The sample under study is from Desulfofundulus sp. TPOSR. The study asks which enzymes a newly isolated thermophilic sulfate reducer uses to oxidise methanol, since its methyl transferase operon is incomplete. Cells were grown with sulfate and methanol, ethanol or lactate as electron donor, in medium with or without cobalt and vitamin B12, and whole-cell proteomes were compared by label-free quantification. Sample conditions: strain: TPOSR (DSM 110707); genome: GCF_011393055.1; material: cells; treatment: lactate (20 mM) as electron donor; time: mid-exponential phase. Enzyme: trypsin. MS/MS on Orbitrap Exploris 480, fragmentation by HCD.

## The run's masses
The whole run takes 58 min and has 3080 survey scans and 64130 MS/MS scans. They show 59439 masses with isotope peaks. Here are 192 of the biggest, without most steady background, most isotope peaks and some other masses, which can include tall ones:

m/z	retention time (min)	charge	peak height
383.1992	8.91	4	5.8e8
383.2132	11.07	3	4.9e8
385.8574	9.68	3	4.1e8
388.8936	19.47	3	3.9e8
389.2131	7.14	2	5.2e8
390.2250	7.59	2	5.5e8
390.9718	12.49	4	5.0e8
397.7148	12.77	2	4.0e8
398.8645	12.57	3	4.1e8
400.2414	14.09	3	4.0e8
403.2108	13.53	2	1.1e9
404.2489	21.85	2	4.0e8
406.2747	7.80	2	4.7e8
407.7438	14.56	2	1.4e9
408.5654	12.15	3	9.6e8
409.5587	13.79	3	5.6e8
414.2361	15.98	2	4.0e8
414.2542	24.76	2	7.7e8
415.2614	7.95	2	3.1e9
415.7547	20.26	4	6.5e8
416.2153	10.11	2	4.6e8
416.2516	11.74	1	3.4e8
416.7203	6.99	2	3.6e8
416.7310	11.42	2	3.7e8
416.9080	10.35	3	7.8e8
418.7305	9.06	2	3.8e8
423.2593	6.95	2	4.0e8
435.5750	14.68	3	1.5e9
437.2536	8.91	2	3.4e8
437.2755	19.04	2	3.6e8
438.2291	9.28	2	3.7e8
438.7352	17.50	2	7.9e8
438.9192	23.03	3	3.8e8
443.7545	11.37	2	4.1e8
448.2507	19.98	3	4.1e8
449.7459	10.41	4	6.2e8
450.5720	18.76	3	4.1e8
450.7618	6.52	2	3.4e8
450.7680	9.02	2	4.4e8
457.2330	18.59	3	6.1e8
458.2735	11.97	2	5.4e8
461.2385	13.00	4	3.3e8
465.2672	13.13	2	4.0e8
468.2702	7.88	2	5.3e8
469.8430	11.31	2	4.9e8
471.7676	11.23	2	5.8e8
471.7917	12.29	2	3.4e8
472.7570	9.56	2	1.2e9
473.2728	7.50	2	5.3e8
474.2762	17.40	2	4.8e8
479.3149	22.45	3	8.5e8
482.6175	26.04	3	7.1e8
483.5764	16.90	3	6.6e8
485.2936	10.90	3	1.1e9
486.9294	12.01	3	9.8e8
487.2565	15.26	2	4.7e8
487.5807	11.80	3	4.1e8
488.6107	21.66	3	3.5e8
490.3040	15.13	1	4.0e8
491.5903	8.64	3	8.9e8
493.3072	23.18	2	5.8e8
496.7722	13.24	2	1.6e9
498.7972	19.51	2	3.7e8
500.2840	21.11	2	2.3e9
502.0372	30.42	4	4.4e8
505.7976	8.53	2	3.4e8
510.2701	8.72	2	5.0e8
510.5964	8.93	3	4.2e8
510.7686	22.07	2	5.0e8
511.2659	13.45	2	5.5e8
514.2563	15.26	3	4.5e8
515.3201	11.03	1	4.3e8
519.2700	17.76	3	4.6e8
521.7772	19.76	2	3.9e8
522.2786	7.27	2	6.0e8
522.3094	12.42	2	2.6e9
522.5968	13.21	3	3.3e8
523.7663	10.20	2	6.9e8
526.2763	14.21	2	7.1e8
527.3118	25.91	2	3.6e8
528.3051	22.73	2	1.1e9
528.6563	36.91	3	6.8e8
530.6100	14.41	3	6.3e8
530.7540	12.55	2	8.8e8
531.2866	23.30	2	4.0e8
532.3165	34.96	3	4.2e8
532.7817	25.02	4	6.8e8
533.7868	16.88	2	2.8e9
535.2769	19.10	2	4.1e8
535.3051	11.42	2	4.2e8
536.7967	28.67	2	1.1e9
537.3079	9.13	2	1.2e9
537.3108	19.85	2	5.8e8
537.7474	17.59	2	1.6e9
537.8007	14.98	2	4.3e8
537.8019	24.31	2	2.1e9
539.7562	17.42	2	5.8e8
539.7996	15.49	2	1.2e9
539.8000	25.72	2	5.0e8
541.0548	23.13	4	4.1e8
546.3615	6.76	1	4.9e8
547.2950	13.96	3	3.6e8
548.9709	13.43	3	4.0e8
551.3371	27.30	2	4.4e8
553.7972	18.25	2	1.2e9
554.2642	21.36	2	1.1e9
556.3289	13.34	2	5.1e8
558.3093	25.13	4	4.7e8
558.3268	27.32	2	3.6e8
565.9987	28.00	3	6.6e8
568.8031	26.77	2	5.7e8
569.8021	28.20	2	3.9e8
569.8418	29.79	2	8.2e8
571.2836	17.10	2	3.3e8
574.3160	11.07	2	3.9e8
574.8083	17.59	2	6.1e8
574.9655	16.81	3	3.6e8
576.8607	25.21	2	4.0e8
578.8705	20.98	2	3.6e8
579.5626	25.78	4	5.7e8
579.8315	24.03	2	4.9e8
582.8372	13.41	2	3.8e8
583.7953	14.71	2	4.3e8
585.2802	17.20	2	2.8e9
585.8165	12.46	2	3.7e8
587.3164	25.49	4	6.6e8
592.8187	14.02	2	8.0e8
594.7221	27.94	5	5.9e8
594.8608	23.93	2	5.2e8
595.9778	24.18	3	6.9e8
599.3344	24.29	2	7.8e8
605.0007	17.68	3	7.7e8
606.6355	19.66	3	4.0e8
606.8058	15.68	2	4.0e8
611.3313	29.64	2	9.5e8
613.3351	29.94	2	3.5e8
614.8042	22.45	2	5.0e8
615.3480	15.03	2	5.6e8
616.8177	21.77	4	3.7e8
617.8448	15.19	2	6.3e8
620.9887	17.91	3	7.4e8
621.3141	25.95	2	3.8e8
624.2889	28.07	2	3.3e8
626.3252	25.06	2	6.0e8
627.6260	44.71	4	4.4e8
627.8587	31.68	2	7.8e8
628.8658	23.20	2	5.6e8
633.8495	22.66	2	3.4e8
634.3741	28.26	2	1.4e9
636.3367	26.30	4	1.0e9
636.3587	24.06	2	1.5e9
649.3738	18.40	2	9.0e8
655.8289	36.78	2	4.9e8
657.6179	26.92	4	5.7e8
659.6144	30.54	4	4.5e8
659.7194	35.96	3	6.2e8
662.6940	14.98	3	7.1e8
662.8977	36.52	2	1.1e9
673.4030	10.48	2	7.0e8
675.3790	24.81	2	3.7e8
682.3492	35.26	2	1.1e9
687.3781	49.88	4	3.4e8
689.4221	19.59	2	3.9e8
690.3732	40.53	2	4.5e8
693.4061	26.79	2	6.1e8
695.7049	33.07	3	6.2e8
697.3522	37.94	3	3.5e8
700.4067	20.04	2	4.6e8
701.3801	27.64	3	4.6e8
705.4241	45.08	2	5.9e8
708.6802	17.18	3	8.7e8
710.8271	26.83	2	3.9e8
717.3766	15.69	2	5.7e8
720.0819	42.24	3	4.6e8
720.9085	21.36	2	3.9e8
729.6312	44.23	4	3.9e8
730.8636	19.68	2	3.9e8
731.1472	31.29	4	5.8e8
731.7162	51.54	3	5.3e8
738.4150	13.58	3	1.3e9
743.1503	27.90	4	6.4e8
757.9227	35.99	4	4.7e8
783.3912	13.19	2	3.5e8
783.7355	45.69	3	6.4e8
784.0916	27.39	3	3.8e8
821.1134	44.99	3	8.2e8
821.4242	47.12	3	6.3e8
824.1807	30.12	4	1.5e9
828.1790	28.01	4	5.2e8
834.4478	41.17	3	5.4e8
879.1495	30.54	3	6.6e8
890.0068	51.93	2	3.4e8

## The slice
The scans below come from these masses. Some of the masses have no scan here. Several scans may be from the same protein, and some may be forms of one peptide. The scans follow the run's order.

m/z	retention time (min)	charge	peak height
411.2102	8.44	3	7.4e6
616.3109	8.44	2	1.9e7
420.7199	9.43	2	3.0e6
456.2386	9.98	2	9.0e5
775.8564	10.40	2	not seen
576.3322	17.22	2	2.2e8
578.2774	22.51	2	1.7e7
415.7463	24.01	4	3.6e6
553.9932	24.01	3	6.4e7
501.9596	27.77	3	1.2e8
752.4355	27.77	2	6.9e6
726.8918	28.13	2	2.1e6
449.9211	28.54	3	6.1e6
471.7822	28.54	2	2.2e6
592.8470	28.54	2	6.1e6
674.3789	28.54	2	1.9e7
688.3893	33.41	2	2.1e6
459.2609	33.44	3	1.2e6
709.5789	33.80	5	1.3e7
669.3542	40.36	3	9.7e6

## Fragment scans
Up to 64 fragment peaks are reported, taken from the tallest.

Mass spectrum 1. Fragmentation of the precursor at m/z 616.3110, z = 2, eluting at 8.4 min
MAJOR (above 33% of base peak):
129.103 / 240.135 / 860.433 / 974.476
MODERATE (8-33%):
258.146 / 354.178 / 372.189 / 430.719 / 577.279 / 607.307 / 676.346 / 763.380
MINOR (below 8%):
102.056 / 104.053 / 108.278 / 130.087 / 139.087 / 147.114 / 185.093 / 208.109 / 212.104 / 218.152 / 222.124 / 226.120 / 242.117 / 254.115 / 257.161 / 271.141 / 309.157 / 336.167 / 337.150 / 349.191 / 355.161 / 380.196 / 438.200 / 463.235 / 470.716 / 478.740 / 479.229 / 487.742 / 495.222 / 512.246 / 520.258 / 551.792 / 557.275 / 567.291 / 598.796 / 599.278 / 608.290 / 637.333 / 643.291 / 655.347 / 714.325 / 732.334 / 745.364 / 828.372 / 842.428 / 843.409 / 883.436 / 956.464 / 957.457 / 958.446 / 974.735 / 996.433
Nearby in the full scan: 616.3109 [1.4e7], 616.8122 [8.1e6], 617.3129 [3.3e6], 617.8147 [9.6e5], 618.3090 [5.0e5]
Suggested sequence: EKNPSVGGNMAK
How sure: 99%
Matched peaks: [(147.114, "y1"), (218.152, "y2"), (349.191, "y3"), (463.235, "y4"), (520.258, "y5"), (577.279, "y6"), (676.346, "y7"), (763.380, "y8"), (860.433, "y9"), (430.719, "y9^2"), (974.476, "y10"), (487.742, "y10^2"), (551.792, "y11^2"), (258.146, "b2"), (372.189, "b3"), (655.347, "b6"), (883.436, "b9"), (129.103, "y1-18"), (130.087, "y1-17"), (745.364, "y8-18"), (842.428, "y9-18"), (843.409, "y9-17"), (956.464, "y10-18"), (957.457, "y10-17"), (478.740, "y10-18^2"), (479.229, "y10-17^2"), (240.135, "b2-18"), (354.178, "b3-18"), (355.161, "b3-17"), (637.333, "b6-18"), (102.056, "a1"), (607.307, "precursor-18^2"), (185.093, "int(PS)"), (212.104, "int(NP)"), (512.246, "int(PSVGGN)"), (104.053, "imm. M")]

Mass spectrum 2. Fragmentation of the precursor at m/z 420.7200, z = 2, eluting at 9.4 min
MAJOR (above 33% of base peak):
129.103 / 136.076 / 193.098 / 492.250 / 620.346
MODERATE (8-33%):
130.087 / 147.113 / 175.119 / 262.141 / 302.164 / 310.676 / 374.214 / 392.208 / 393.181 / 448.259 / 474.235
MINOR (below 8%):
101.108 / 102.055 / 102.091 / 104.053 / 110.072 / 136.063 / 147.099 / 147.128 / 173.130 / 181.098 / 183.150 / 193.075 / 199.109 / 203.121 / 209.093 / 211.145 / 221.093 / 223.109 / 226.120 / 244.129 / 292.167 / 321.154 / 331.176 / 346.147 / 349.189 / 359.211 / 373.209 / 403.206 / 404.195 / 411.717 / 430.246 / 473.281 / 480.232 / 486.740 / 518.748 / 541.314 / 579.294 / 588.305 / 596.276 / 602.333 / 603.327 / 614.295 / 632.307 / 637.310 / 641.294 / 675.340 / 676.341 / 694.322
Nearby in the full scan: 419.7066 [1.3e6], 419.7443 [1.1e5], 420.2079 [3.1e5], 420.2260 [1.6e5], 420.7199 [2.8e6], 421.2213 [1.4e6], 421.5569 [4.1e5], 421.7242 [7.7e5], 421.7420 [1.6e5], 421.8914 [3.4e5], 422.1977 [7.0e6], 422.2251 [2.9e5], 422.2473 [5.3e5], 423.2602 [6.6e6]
Suggested sequence: GYKVMDK
How sure: 99%
Matched peaks: [(147.113, "y1"), (262.141, "y2"), (393.181, "y3"), (492.250, "y4"), (620.346, "y5"), (310.676, "y5^2"), (392.208, "y6^2"), (221.093, "b2"), (349.189, "b3"), (448.259, "b4"), (579.294, "b5"), (694.322, "b6"), (129.103, "y1-18"), (130.087, "y1-17"), (244.129, "y2-18"), (474.235, "y4-18"), (602.333, "y5-18"), (302.164, "y5-17^2"), (331.176, "b3-18"), (430.246, "b4-18"), (193.098, "a2"), (411.717, "precursor-18^2"), (292.167, "int(YK)"), (359.211, "int(KVM)"), (101.108, "imm. K"), (104.053, "imm. M"), (136.076, "imm. Y")]

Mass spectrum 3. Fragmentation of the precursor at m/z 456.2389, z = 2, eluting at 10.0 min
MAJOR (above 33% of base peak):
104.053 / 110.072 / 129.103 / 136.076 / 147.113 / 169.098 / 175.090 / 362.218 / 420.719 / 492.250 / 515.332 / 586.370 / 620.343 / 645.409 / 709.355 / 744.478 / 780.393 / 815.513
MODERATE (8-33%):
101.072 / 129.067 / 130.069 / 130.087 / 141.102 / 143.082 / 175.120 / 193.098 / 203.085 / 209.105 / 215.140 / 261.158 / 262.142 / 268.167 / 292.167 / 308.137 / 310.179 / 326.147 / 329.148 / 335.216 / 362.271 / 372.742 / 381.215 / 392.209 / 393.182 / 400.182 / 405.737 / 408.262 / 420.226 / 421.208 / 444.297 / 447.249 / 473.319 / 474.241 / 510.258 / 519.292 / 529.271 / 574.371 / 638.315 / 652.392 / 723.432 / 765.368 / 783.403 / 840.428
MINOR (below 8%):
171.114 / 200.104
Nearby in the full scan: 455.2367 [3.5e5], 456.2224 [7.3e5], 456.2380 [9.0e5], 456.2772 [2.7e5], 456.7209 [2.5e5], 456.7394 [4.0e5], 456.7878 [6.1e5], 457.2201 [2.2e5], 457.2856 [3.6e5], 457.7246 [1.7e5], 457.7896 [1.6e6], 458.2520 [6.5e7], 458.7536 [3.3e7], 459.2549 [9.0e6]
Compared with scan 2, the neutral mass is about 71.04 Da heavier. Shared peaks include that scan's y1, y2, y3, y4, y5 and y6^2. Shifted by that mass: that scan's b3 to 420.226 (b4 here), b4 to 519.292 (b5 here), b6 to 765.368 (b7 here).
Suggested sequence: AGYKVMDK
How sure: 99%
Matched peaks: [(147.113, "y1"), (262.142, "y2"), (393.182, "y3"), (492.250, "y4"), (620.343, "y5"), (783.403, "y6"), (392.209, "y6^2"), (840.428, "y7"), (420.719, "y7^2"), (129.067, "b2"), (420.226, "b4"), (519.292, "b5"), (765.368, "b7"), (129.103, "y1-18"), (130.087, "y1-17"), (474.241, "y4-18"), (101.072, "a2"), (104.053, "imm. M"), (136.076, "imm. Y")]

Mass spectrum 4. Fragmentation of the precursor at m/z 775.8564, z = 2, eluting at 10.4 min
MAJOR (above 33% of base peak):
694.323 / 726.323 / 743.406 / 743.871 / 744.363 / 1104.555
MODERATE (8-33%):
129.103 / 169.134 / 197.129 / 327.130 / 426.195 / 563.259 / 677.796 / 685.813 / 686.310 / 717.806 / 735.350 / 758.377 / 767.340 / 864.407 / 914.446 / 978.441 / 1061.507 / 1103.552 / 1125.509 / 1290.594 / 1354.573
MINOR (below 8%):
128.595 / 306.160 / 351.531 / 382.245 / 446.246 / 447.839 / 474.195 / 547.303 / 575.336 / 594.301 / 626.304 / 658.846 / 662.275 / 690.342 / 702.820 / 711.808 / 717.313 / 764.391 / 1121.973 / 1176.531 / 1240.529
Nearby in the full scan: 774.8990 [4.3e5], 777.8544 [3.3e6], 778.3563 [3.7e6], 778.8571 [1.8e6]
Suggested sequence: VPNDFNEGM(+15.99)NNRK
How sure: 99%
Matched peaks: [(735.350, "y6"), (864.407, "y7"), (978.441, "y8"), (1125.509, "y9"), (563.259, "y9^2"), (1240.529, "y10"), (1354.573, "y11"), (677.796, "y11^2"), (726.323, "y12^2"), (197.129, "b2"), (426.195, "b4"), (129.103, "y1-18"), (914.446, "y8-64"), (1061.507, "y9-64"), (1176.531, "y10-64"), (694.323, "y12-64^2"), (717.313, "y12-18^2"), (717.806, "y12-17^2"), (169.134, "a2"), (767.340, "precursor-17^2"), (327.130, "int(PND)"), (474.195, "int(PNDF)")]

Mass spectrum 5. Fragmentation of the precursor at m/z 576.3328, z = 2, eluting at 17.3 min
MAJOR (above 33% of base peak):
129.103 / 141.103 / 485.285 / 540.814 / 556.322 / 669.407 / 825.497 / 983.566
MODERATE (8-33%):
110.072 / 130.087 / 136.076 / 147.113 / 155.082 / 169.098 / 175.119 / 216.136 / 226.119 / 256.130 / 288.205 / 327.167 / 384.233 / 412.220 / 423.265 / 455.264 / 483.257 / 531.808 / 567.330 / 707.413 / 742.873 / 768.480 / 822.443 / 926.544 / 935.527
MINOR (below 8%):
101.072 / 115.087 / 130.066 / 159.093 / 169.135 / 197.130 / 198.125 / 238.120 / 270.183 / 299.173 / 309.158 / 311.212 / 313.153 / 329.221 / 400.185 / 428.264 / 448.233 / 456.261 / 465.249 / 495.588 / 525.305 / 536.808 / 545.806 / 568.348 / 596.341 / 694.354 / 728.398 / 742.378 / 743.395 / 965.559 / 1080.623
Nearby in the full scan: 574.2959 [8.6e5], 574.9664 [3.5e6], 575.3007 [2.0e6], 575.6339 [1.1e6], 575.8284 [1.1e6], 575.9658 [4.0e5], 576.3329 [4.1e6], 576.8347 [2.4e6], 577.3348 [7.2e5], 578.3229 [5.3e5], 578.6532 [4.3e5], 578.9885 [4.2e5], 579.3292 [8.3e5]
Suggested sequence: unassigned

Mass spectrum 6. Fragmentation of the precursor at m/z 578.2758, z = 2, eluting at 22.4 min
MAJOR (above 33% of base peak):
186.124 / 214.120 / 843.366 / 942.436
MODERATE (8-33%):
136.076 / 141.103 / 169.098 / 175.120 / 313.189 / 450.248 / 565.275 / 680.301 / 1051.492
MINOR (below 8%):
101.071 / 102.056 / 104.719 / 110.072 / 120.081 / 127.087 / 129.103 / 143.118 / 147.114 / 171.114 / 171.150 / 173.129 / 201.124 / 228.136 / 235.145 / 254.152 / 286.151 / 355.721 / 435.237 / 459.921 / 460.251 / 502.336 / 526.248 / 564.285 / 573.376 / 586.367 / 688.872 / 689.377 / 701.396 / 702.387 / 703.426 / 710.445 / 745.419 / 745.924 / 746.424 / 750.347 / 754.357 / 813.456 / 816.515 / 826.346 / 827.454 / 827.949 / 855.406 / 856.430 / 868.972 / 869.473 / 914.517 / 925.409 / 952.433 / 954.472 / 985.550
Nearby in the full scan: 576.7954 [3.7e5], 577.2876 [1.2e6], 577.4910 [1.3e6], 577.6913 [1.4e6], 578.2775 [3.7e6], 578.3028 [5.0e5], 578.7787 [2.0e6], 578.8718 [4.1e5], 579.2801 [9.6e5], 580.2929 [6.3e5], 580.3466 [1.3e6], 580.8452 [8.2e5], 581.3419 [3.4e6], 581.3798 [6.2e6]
Suggested sequence: NVVYDDFQR
How sure: 99%
Matched peaks: [(175.120, "y1"), (450.248, "y3"), (565.275, "y4"), (680.301, "y5"), (843.366, "y6"), (942.436, "y7"), (214.120, "b2"), (313.189, "b3"), (286.151, "y2-17"), (826.346, "y6-17"), (925.409, "y7-17"), (186.124, "a2"), (101.071, "imm. Q"), (120.081, "imm. F"), (136.076, "imm. Y")]

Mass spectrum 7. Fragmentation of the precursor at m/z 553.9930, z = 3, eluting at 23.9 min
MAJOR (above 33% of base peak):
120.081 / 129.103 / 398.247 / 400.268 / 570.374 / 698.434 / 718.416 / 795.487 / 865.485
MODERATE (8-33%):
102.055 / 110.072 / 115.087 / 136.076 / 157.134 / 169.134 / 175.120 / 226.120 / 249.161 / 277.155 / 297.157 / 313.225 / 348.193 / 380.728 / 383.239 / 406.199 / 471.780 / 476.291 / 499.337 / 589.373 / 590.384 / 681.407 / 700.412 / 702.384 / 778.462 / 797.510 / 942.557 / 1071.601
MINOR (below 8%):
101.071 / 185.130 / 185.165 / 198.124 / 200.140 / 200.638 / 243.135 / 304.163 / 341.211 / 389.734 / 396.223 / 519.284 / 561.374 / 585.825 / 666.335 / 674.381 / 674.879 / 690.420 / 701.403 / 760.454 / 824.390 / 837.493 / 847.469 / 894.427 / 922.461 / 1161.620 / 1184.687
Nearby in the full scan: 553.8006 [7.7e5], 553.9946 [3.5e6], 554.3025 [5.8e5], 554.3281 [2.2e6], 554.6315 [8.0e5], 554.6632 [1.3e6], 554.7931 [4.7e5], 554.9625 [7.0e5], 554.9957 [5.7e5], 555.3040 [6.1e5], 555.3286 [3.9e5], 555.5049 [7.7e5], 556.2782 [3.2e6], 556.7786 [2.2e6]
Suggested sequence: KAIYIEFPQAVPKR
How sure: 99%
Matched peaks: [(175.120, "y1"), (400.268, "y3"), (200.638, "y3^2"), (499.337, "y4"), (570.374, "y5"), (698.434, "y6"), (795.487, "y7"), (398.247, "y7^2"), (942.557, "y8"), (471.780, "y8^2"), (1071.601, "y9"), (1184.687, "y10"), (674.381, "y11^2"), (200.140, "b2"), (313.225, "b3"), (476.291, "b4"), (589.373, "b5"), (718.416, "b6"), (865.485, "b7"), (383.239, "y3-17"), (681.407, "y6-17"), (341.211, "y6-17^2"), (778.462, "y7-17"), (389.734, "y7-17^2"), (700.412, "b6-18"), (847.469, "b7-18"), (561.374, "a5"), (690.420, "a6"), (837.493, "a7"), (157.134, "int(AI-28)"), (185.130, "int(AI)"), (198.124, "int(PQ-28)"), (226.120, "int(PQ)"), (243.135, "int(IE)"), (249.161, "int(IY-28)"), (277.155, "int(IY)"), (297.157, "int(PQA)"), (348.193, "int(AIY)"), (396.223, "int(PQAV)"), (406.199, "int(YIE)"), (519.284, "int(IYIE)"), (101.071, "imm. Q"), (102.055, "imm. E"), (120.081, "imm. F"), (136.076, "imm. Y"), (674.879, "y11^2 isotope")]

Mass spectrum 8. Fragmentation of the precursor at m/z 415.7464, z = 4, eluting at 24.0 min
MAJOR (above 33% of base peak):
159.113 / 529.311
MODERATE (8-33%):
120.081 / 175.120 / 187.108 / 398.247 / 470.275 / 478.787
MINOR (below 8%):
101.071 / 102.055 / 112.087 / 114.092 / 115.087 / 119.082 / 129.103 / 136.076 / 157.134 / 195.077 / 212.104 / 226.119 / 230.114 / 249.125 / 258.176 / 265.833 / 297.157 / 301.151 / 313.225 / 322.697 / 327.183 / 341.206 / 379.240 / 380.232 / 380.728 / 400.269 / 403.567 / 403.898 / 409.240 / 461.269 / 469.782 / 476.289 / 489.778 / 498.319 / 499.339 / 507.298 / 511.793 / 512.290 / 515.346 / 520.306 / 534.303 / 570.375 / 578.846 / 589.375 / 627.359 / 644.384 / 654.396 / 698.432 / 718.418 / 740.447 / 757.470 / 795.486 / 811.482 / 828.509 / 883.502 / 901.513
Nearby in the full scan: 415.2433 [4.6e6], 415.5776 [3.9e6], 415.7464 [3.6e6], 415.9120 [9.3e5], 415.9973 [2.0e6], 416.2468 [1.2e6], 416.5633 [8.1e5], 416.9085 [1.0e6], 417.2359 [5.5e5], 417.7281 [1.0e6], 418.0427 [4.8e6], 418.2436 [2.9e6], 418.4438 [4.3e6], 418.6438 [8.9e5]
The same neutral mass as scan 7, in a different charge state and at about the same time. Recurring here: scan 7's b6, y1, y3, y4, y5, y6, y7 and y7^2.
Suggested sequence: KAIYIEFPQAVPKR
How sure: 99%
Matched peaks: [(175.120, "y1"), (400.269, "y3"), (499.339, "y4"), (570.375, "y5"), (698.432, "y6"), (795.486, "y7"), (398.247, "y7^2"), (265.833, "y7^3"), (313.225, "b3"), (476.289, "b4"), (589.375, "b5"), (718.418, "b6"), (341.206, "y6-17^2"), (101.071, "imm. Q"), (102.055, "imm. E"), (112.087, "imm. R-17"), (120.081, "imm. F"), (136.076, "imm. Y")]

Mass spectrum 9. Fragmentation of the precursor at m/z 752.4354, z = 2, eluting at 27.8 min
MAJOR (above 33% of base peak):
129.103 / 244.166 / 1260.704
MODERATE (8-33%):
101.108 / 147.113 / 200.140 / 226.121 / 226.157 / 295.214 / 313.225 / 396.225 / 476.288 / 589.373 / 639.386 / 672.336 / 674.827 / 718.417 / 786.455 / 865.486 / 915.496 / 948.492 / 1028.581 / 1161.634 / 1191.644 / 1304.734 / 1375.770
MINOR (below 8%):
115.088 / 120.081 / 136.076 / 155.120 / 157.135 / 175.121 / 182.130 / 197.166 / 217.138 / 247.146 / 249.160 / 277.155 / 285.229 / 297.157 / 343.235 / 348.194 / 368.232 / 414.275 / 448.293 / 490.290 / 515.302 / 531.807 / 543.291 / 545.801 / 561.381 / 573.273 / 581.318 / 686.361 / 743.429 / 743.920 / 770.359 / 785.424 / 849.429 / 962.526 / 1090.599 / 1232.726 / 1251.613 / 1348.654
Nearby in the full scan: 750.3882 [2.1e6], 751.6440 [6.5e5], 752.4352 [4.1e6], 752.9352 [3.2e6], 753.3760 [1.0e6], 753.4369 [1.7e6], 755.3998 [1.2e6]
Against scan 8, this peptide measures about 156.10 Da lighter. Shared peaks include scan 8's b3, b4, b5 and b6. Moved by the same mass: scan 8's y3 to 244.166 (y2 here), y4 to 343.235 (y3 here), y5 to 414.275 (y4 here), y7 to 639.386 (y6 here).
Suggested sequence: KAIYIEFPQAVPK
How sure: 99%
Matched peaks: [(147.113, "y1"), (244.166, "y2"), (343.235, "y3"), (414.275, "y4"), (639.386, "y6"), (786.455, "y7"), (915.496, "y8"), (1028.581, "y9"), (1191.644, "y10"), (1304.734, "y11"), (1375.770, "y12"), (200.140, "b2"), (313.225, "b3"), (476.288, "b4"), (589.373, "b5"), (718.417, "b6"), (865.486, "b7"), (1090.599, "b9"), (545.801, "b9^2"), (1161.634, "b10"), (581.318, "b10^2"), (1260.704, "b11"), (129.103, "y1-18"), (226.157, "y2-18"), (182.130, "b2-18"), (295.214, "b3-18"), (101.108, "a1"), (285.229, "a3"), (448.293, "a4"), (561.381, "a5"), (743.429, "precursor-18^2"), (743.920, "precursor-17^2"), (226.121, "int(PQ)"), (249.160, "int(IY-28)"), (277.155, "int(IY)"), (297.157, "int(PQA)"), (348.194, "int(AIY)"), (396.225, "int(PQAV)"), (120.081, "imm. F"), (136.076, "imm. Y")]

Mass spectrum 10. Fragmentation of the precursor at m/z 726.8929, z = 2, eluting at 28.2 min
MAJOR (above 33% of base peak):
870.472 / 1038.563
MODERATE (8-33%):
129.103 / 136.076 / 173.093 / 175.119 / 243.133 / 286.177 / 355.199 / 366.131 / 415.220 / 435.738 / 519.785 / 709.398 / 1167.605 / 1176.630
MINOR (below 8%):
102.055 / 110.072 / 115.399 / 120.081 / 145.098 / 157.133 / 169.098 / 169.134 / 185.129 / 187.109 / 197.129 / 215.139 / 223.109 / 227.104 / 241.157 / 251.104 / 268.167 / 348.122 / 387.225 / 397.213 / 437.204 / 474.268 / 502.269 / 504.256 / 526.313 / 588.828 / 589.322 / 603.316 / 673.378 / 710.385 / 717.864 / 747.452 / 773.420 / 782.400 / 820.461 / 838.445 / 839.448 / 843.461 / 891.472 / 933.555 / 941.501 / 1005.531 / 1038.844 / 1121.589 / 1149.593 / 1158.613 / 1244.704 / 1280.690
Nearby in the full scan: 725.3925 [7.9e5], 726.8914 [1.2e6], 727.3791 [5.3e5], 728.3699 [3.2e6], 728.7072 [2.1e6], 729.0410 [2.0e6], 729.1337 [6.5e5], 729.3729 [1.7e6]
Suggested sequence: TAIEPAPGLEELGR
How sure: 99%
Matched peaks: [(175.119, "y1"), (474.268, "y4"), (603.316, "y5"), (773.420, "y7"), (870.472, "y8"), (435.738, "y8^2"), (941.501, "y9"), (1038.563, "y10"), (519.785, "y10^2"), (1167.605, "y11"), (1280.690, "y12"), (173.093, "b2"), (286.177, "b3"), (415.220, "b4"), (1149.593, "y11-18"), (268.167, "b3-18"), (397.213, "b4-18"), (145.098, "a2"), (387.225, "a4"), (157.133, "int(AI-28)"), (169.098, "int(PA)"), (185.129, "int(AI)"), (215.139, "int(IE-28)"), (227.104, "int(EP)"), (243.133, "int(IE)"), (102.055, "imm. E")]

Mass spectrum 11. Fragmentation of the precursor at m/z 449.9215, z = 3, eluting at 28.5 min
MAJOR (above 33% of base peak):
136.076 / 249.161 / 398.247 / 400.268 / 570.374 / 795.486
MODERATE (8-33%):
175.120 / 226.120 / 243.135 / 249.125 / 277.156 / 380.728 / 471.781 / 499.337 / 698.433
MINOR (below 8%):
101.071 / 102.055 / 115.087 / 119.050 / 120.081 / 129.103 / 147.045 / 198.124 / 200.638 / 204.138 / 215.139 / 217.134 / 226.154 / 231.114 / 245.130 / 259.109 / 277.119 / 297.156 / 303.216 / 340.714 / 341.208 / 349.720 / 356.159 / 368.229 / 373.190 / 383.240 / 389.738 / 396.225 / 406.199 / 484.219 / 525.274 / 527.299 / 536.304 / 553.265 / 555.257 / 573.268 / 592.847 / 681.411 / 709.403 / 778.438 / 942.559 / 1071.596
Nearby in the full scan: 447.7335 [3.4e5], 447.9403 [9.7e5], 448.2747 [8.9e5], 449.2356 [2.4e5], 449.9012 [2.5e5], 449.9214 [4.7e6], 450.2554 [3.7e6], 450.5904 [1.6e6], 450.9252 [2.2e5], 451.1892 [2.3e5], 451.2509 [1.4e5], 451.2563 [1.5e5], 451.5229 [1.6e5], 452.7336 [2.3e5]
Compared with scan 8, the neutral mass is about 312.21 Da lighter. Shared peaks include that scan's y1, y3, y4, y5, y6, y7 and y7^2. Moved by the same mass: that scan's b5 to 277.156 (b2 here), b6 to 406.199 (b3 here).
Suggested sequence: YIEFPQAVPKR
How sure: 99%
Matched peaks: [(175.120, "y1"), (303.216, "y2"), (400.268, "y3"), (200.638, "y3^2"), (499.337, "y4"), (570.374, "y5"), (698.433, "y6"), (349.720, "y6^2"), (795.486, "y7"), (398.247, "y7^2"), (942.559, "y8"), (471.781, "y8^2"), (1071.596, "y9"), (536.304, "y9^2"), (592.847, "y10^2"), (277.156, "b2"), (406.199, "b3"), (553.265, "b4"), (383.240, "y3-17"), (681.411, "y6-17"), (341.208, "y6-17^2"), (527.299, "y9-18^2"), (249.161, "a2"), (525.274, "a4"), (198.124, "int(PQ-28)"), (215.139, "int(IE-28)"), (217.134, "int(FP-28)"), (226.120, "int(PQ)"), (226.154, "int(PK)"), (243.135, "int(IE)"), (245.130, "int(FP)"), (249.125, "int(EF-28)"), (259.109, "int(EF-18)"), (277.119, "int(EF)"), (297.156, "int(PQA)"), (373.190, "int(FPQ)"), (396.225, "int(PQAV)"), (101.071, "imm. Q"), (102.055, "imm. E"), (120.081, "imm. F"), (136.076, "imm. Y")]

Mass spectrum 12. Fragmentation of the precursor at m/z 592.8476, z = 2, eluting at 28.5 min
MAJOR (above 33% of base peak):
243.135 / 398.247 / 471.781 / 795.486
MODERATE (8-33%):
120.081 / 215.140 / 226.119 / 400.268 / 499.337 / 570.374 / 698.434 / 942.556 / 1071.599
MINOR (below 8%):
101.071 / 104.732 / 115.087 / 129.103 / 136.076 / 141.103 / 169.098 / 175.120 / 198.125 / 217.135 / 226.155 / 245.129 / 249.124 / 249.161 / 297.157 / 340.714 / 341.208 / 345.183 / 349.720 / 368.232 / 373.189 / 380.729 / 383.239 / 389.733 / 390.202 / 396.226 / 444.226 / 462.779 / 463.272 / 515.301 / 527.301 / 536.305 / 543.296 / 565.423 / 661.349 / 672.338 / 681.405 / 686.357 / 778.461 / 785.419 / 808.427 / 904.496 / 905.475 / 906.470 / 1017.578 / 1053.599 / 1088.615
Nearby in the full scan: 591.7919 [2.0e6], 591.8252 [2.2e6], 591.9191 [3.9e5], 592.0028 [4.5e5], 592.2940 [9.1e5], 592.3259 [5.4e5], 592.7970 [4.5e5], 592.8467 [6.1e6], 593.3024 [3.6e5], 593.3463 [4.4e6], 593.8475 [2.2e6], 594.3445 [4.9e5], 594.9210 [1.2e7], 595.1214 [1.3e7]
Relative to scan 11, the neutral mass is about 163.06 Da lighter. The two peak together, so the shorter may have broken off the longer in the ion source. The peaks in common include scan 11's y6, y6^2, y7, y7^2, y8, y8^2, y9 and y9^2. Moved by the same mass: that scan's b3 to 243.135 (b2 here), b4 to 390.202 (b3 here).
Suggested sequence: IEFPQAVPKR
How sure: 99%
Matched peaks: [(175.120, "y1"), (400.268, "y3"), (499.337, "y4"), (570.374, "y5"), (698.434, "y6"), (349.720, "y6^2"), (795.486, "y7"), (398.247, "y7^2"), (942.556, "y8"), (471.781, "y8^2"), (1071.599, "y9"), (536.305, "y9^2"), (243.135, "b2"), (390.202, "b3"), (686.357, "b6"), (785.419, "b7"), (383.239, "y3-17"), (681.405, "y6-17"), (341.208, "y6-17^2"), (778.461, "y7-17"), (389.733, "y7-17^2"), (463.272, "y8-17^2"), (527.301, "y9-18^2"), (215.140, "a2"), (198.125, "int(PQ-28)"), (217.135, "int(FP-28)"), (226.119, "int(PQ)"), (226.155, "int(PK)"), (245.129, "int(FP)"), (297.157, "int(PQA)"), (373.189, "int(FPQ)"), (396.226, "int(PQAV)"), (444.226, "int(FPQA)"), (101.071, "imm. Q"), (120.081, "imm. F")]

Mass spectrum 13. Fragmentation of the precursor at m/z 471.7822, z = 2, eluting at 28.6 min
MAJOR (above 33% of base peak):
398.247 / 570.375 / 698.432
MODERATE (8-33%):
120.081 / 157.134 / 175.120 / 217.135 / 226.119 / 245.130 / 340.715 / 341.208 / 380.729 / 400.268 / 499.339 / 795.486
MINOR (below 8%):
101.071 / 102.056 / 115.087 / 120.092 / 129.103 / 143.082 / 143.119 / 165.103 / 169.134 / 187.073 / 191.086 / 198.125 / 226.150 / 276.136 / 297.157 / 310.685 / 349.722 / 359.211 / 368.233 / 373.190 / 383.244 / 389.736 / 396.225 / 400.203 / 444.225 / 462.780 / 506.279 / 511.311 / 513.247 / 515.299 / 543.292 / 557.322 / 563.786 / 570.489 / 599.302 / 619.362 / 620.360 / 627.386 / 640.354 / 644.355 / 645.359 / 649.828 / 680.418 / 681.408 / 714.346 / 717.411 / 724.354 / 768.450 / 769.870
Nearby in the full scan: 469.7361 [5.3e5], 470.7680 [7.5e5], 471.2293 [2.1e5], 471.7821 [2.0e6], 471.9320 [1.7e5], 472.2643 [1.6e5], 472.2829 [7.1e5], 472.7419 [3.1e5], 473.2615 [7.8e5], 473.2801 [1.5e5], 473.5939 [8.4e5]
Against scan 12, the neutral mass is about 242.13 Da lighter. The two peak together, so the shorter may have broken off the longer in the ion source. The peaks in common include scan 12's y1, y3, y4, y5, y6, y6^2, y7 and y7^2. Moved by the same mass: scan 12's b6 to 444.225 (b4 here), b7 to 543.292 (b5 here).
Suggested sequence: FPQAVPKR
How sure: 99%
Matched peaks: [(175.120, "y1"), (400.268, "y3"), (499.339, "y4"), (570.375, "y5"), (698.432, "y6"), (349.722, "y6^2"), (795.486, "y7"), (398.247, "y7^2"), (245.130, "b2"), (373.190, "b3"), (444.225, "b4"), (543.292, "b5"), (640.354, "b6"), (768.450, "b7"), (383.244, "y3-17"), (681.408, "y6-17"), (341.208, "y6-17^2"), (389.736, "y7-17^2"), (217.135, "a2"), (515.299, "a5"), (462.780, "precursor-18^2"), (198.125, "int(PQ-28)"), (226.119, "int(PQ)"), (297.157, "int(PQA)"), (396.225, "int(PQAV)"), (101.071, "imm. Q"), (120.081, "imm. F")]

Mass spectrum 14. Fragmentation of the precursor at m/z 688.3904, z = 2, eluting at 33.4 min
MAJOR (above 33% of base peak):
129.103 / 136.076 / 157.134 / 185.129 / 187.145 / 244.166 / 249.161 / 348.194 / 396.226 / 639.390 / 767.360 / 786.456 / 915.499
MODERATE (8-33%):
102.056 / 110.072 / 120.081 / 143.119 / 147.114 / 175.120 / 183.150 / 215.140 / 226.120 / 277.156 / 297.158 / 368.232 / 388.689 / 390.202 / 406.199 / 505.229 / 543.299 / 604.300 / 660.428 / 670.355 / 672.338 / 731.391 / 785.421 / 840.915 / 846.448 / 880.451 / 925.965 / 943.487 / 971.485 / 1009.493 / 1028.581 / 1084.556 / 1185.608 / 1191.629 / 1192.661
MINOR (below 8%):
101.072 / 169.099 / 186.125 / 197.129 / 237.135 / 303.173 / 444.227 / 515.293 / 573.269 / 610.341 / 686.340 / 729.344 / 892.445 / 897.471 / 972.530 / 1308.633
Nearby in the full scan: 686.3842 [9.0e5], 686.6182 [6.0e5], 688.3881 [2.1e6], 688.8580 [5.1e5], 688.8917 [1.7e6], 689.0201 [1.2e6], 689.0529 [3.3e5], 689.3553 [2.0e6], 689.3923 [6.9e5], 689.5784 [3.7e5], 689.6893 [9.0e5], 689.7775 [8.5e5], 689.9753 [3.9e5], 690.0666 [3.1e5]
Relative to scan 9, the neutral mass is about 128.09 Da lighter. Shared peaks include that scan's y1, y2, y6, y7, y8, y9 and y10. Shifted by that mass: that scan's b3 to 185.129 (b2 here), b4 to 348.194 (b3 here).
Suggested sequence: AIYIEFPQAVPK
How sure: 99%
Matched peaks: [(147.114, "y1"), (244.166, "y2"), (639.390, "y6"), (786.456, "y7"), (915.499, "y8"), (1028.581, "y9"), (1191.629, "y10"), (185.129, "b2"), (348.194, "b3"), (129.103, "y1-18"), (157.134, "a2"), (297.158, "int(PQA)"), (390.202, "int(IEF)"), (396.226, "int(PQAV)"), (406.199, "int(YIE)"), (444.227, "int(FPQA)"), (101.072, "imm. Q"), (102.056, "imm. E"), (120.081, "imm. F"), (136.076, "imm. Y")]

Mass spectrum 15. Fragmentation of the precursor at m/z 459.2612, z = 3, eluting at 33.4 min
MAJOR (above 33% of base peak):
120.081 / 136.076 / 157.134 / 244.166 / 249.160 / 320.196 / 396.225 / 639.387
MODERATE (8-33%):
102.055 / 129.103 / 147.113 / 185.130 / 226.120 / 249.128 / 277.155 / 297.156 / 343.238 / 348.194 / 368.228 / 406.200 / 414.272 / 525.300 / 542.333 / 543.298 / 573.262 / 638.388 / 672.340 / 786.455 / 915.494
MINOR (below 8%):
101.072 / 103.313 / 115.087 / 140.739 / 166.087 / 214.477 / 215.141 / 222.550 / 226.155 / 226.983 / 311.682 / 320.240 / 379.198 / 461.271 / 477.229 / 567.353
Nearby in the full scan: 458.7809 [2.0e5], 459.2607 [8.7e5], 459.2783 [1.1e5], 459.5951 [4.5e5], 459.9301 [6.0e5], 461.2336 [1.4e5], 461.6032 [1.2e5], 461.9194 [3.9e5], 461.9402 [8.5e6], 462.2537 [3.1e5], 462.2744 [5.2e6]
Same neutral mass as scan 14, at another charge and at about the same time. The peaks in common include scan 14's b2, b3, y1, y2, y6, y7 and y8.
Suggested sequence: AIYIEFPQAVPK
How sure: 99%
Matched peaks: [(147.113, "y1"), (244.166, "y2"), (343.238, "y3"), (414.272, "y4"), (542.333, "y5"), (639.387, "y6"), (320.196, "y6^2"), (786.455, "y7"), (915.494, "y8"), (185.130, "b2"), (348.194, "b3"), (461.271, "b4"), (129.103, "y1-18"), (226.155, "y2-18"), (525.300, "y5-17"), (311.682, "y6-17^2"), (157.134, "a2"), (226.120, "int(PQ)"), (249.160, "int(IY-28)"), (277.155, "int(IY)"), (297.156, "int(PQA)"), (396.225, "int(PQAV)"), (406.200, "int(YIE)"), (101.072, "imm. Q"), (102.055, "imm. E"), (120.081, "imm. F"), (136.076, "imm. Y")]

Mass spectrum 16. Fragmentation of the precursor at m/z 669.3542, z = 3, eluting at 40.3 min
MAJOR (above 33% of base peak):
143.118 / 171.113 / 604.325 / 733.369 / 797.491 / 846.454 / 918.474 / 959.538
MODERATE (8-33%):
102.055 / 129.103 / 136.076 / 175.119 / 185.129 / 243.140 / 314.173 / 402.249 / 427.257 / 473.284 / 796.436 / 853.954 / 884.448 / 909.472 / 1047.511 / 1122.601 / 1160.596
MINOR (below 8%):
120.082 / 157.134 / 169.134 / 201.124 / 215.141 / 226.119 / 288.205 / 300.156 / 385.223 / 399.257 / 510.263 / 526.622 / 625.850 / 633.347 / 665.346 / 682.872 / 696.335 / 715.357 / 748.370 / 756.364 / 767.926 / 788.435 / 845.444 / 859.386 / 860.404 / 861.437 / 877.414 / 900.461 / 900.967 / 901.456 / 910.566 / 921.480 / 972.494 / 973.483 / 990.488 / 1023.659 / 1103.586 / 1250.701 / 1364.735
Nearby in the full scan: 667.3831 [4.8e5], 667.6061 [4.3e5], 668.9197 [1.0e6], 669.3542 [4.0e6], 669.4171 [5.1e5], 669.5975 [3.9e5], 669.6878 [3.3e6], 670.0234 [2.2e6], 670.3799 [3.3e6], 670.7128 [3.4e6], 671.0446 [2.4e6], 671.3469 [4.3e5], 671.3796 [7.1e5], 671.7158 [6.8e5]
Suggested sequence: AVEDGGLNKYLLEMANIR
How sure: 99%
Matched peaks: [(175.119, "y1"), (288.205, "y2"), (402.249, "y3"), (473.284, "y4"), (604.325, "y5"), (733.369, "y6"), (846.454, "y7"), (959.538, "y8"), (1122.601, "y9"), (1250.701, "y10"), (625.850, "y10^2"), (1364.735, "y11"), (682.872, "y11^2"), (767.926, "y13^2"), (796.436, "y14^2"), (853.954, "y15^2"), (918.474, "y16^2"), (171.113, "b2"), (300.156, "b3"), (884.448, "b9"), (1047.511, "b10"), (1160.596, "b11"), (385.223, "y3-17"), (715.357, "y6-18"), (845.444, "y15-17^2"), (909.472, "y16-18^2"), (143.118, "a2"), (102.055, "imm. E"), (136.076, "imm. Y")]
Likely interfering peptide: ALEIIPVEVVVR/2 at m/z 668.91, with b2 185.129, b3 314.173, b4 427.257, y7 797.491, y9 1023.659

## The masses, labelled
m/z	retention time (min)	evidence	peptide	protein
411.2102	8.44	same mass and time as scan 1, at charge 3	EKNPSVGGNMAK	4Fe-4S dicluster domain-containing protein (A0A6N7ISM0)
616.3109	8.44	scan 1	EKNPSVGGNMAK	4Fe-4S dicluster domain-containing protein (A0A6N7ISM0)
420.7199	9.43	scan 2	GYKVMDK	4Fe-4S dicluster domain-containing protein (A0A6N7ISM0)
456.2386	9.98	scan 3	AGYKVMDK	4Fe-4S dicluster domain-containing protein (A0A6N7ISM0)
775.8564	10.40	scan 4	VPNDFNEGM(+15.99)NNRK	4Fe-4S dicluster domain-containing protein (A0A6N7ISM0)
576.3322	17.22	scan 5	not assigned	-
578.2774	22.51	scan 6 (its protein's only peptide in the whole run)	NVVYDDFQR	Integrase catalytic domain-containing protein (A0A1M6MKK0) (rests on one peptide)
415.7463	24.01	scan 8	KAIYIEFPQAVPKR	4Fe-4S dicluster domain-containing protein (A0A6N7ISM0)
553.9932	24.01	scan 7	KAIYIEFPQAVPKR	4Fe-4S dicluster domain-containing protein (A0A6N7ISM0)
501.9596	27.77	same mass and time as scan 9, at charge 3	KAIYIEFPQAVPK	4Fe-4S dicluster domain-containing protein (A0A6N7ISM0)
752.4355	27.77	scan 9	KAIYIEFPQAVPK	4Fe-4S dicluster domain-containing protein (A0A6N7ISM0)
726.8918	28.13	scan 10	TAIEPAPGLEELGR	4Fe-4S dicluster domain-containing protein (A0A6N7ISM0)
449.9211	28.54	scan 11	YIEFPQAVPKR	4Fe-4S dicluster domain-containing protein (A0A6N7ISM0)
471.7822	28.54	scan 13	FPQAVPKR	4Fe-4S dicluster domain-containing protein (A0A6N7ISM0)
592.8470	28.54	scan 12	IEFPQAVPKR	4Fe-4S dicluster domain-containing protein (A0A6N7ISM0)
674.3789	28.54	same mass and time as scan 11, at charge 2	YIEFPQAVPKR	4Fe-4S dicluster domain-containing protein (A0A6N7ISM0)
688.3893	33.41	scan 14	AIYIEFPQAVPK	4Fe-4S dicluster domain-containing protein (A0A6N7ISM0)
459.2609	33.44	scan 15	AIYIEFPQAVPK	4Fe-4S dicluster domain-containing protein (A0A6N7ISM0)
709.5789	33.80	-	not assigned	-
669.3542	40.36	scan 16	AVEDGGLNKYLLEMANIR	4Fe-4S dicluster domain-containing protein (A0A6N7ISM0)

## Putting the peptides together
- Scans 1, 2, 3, 4, 7, 8, 9, 10, 11, 12, 13, 14, 15 and 16: 12 peptides of 4Fe-4S dicluster domain-containing protein (GFC01_12465, A0A6N7ISM0, Desulfofundulus thermobenzoicus). These scans cover residues 81-98, 171-182, 258-283, 350-357 and 511-524 of its 670 residues.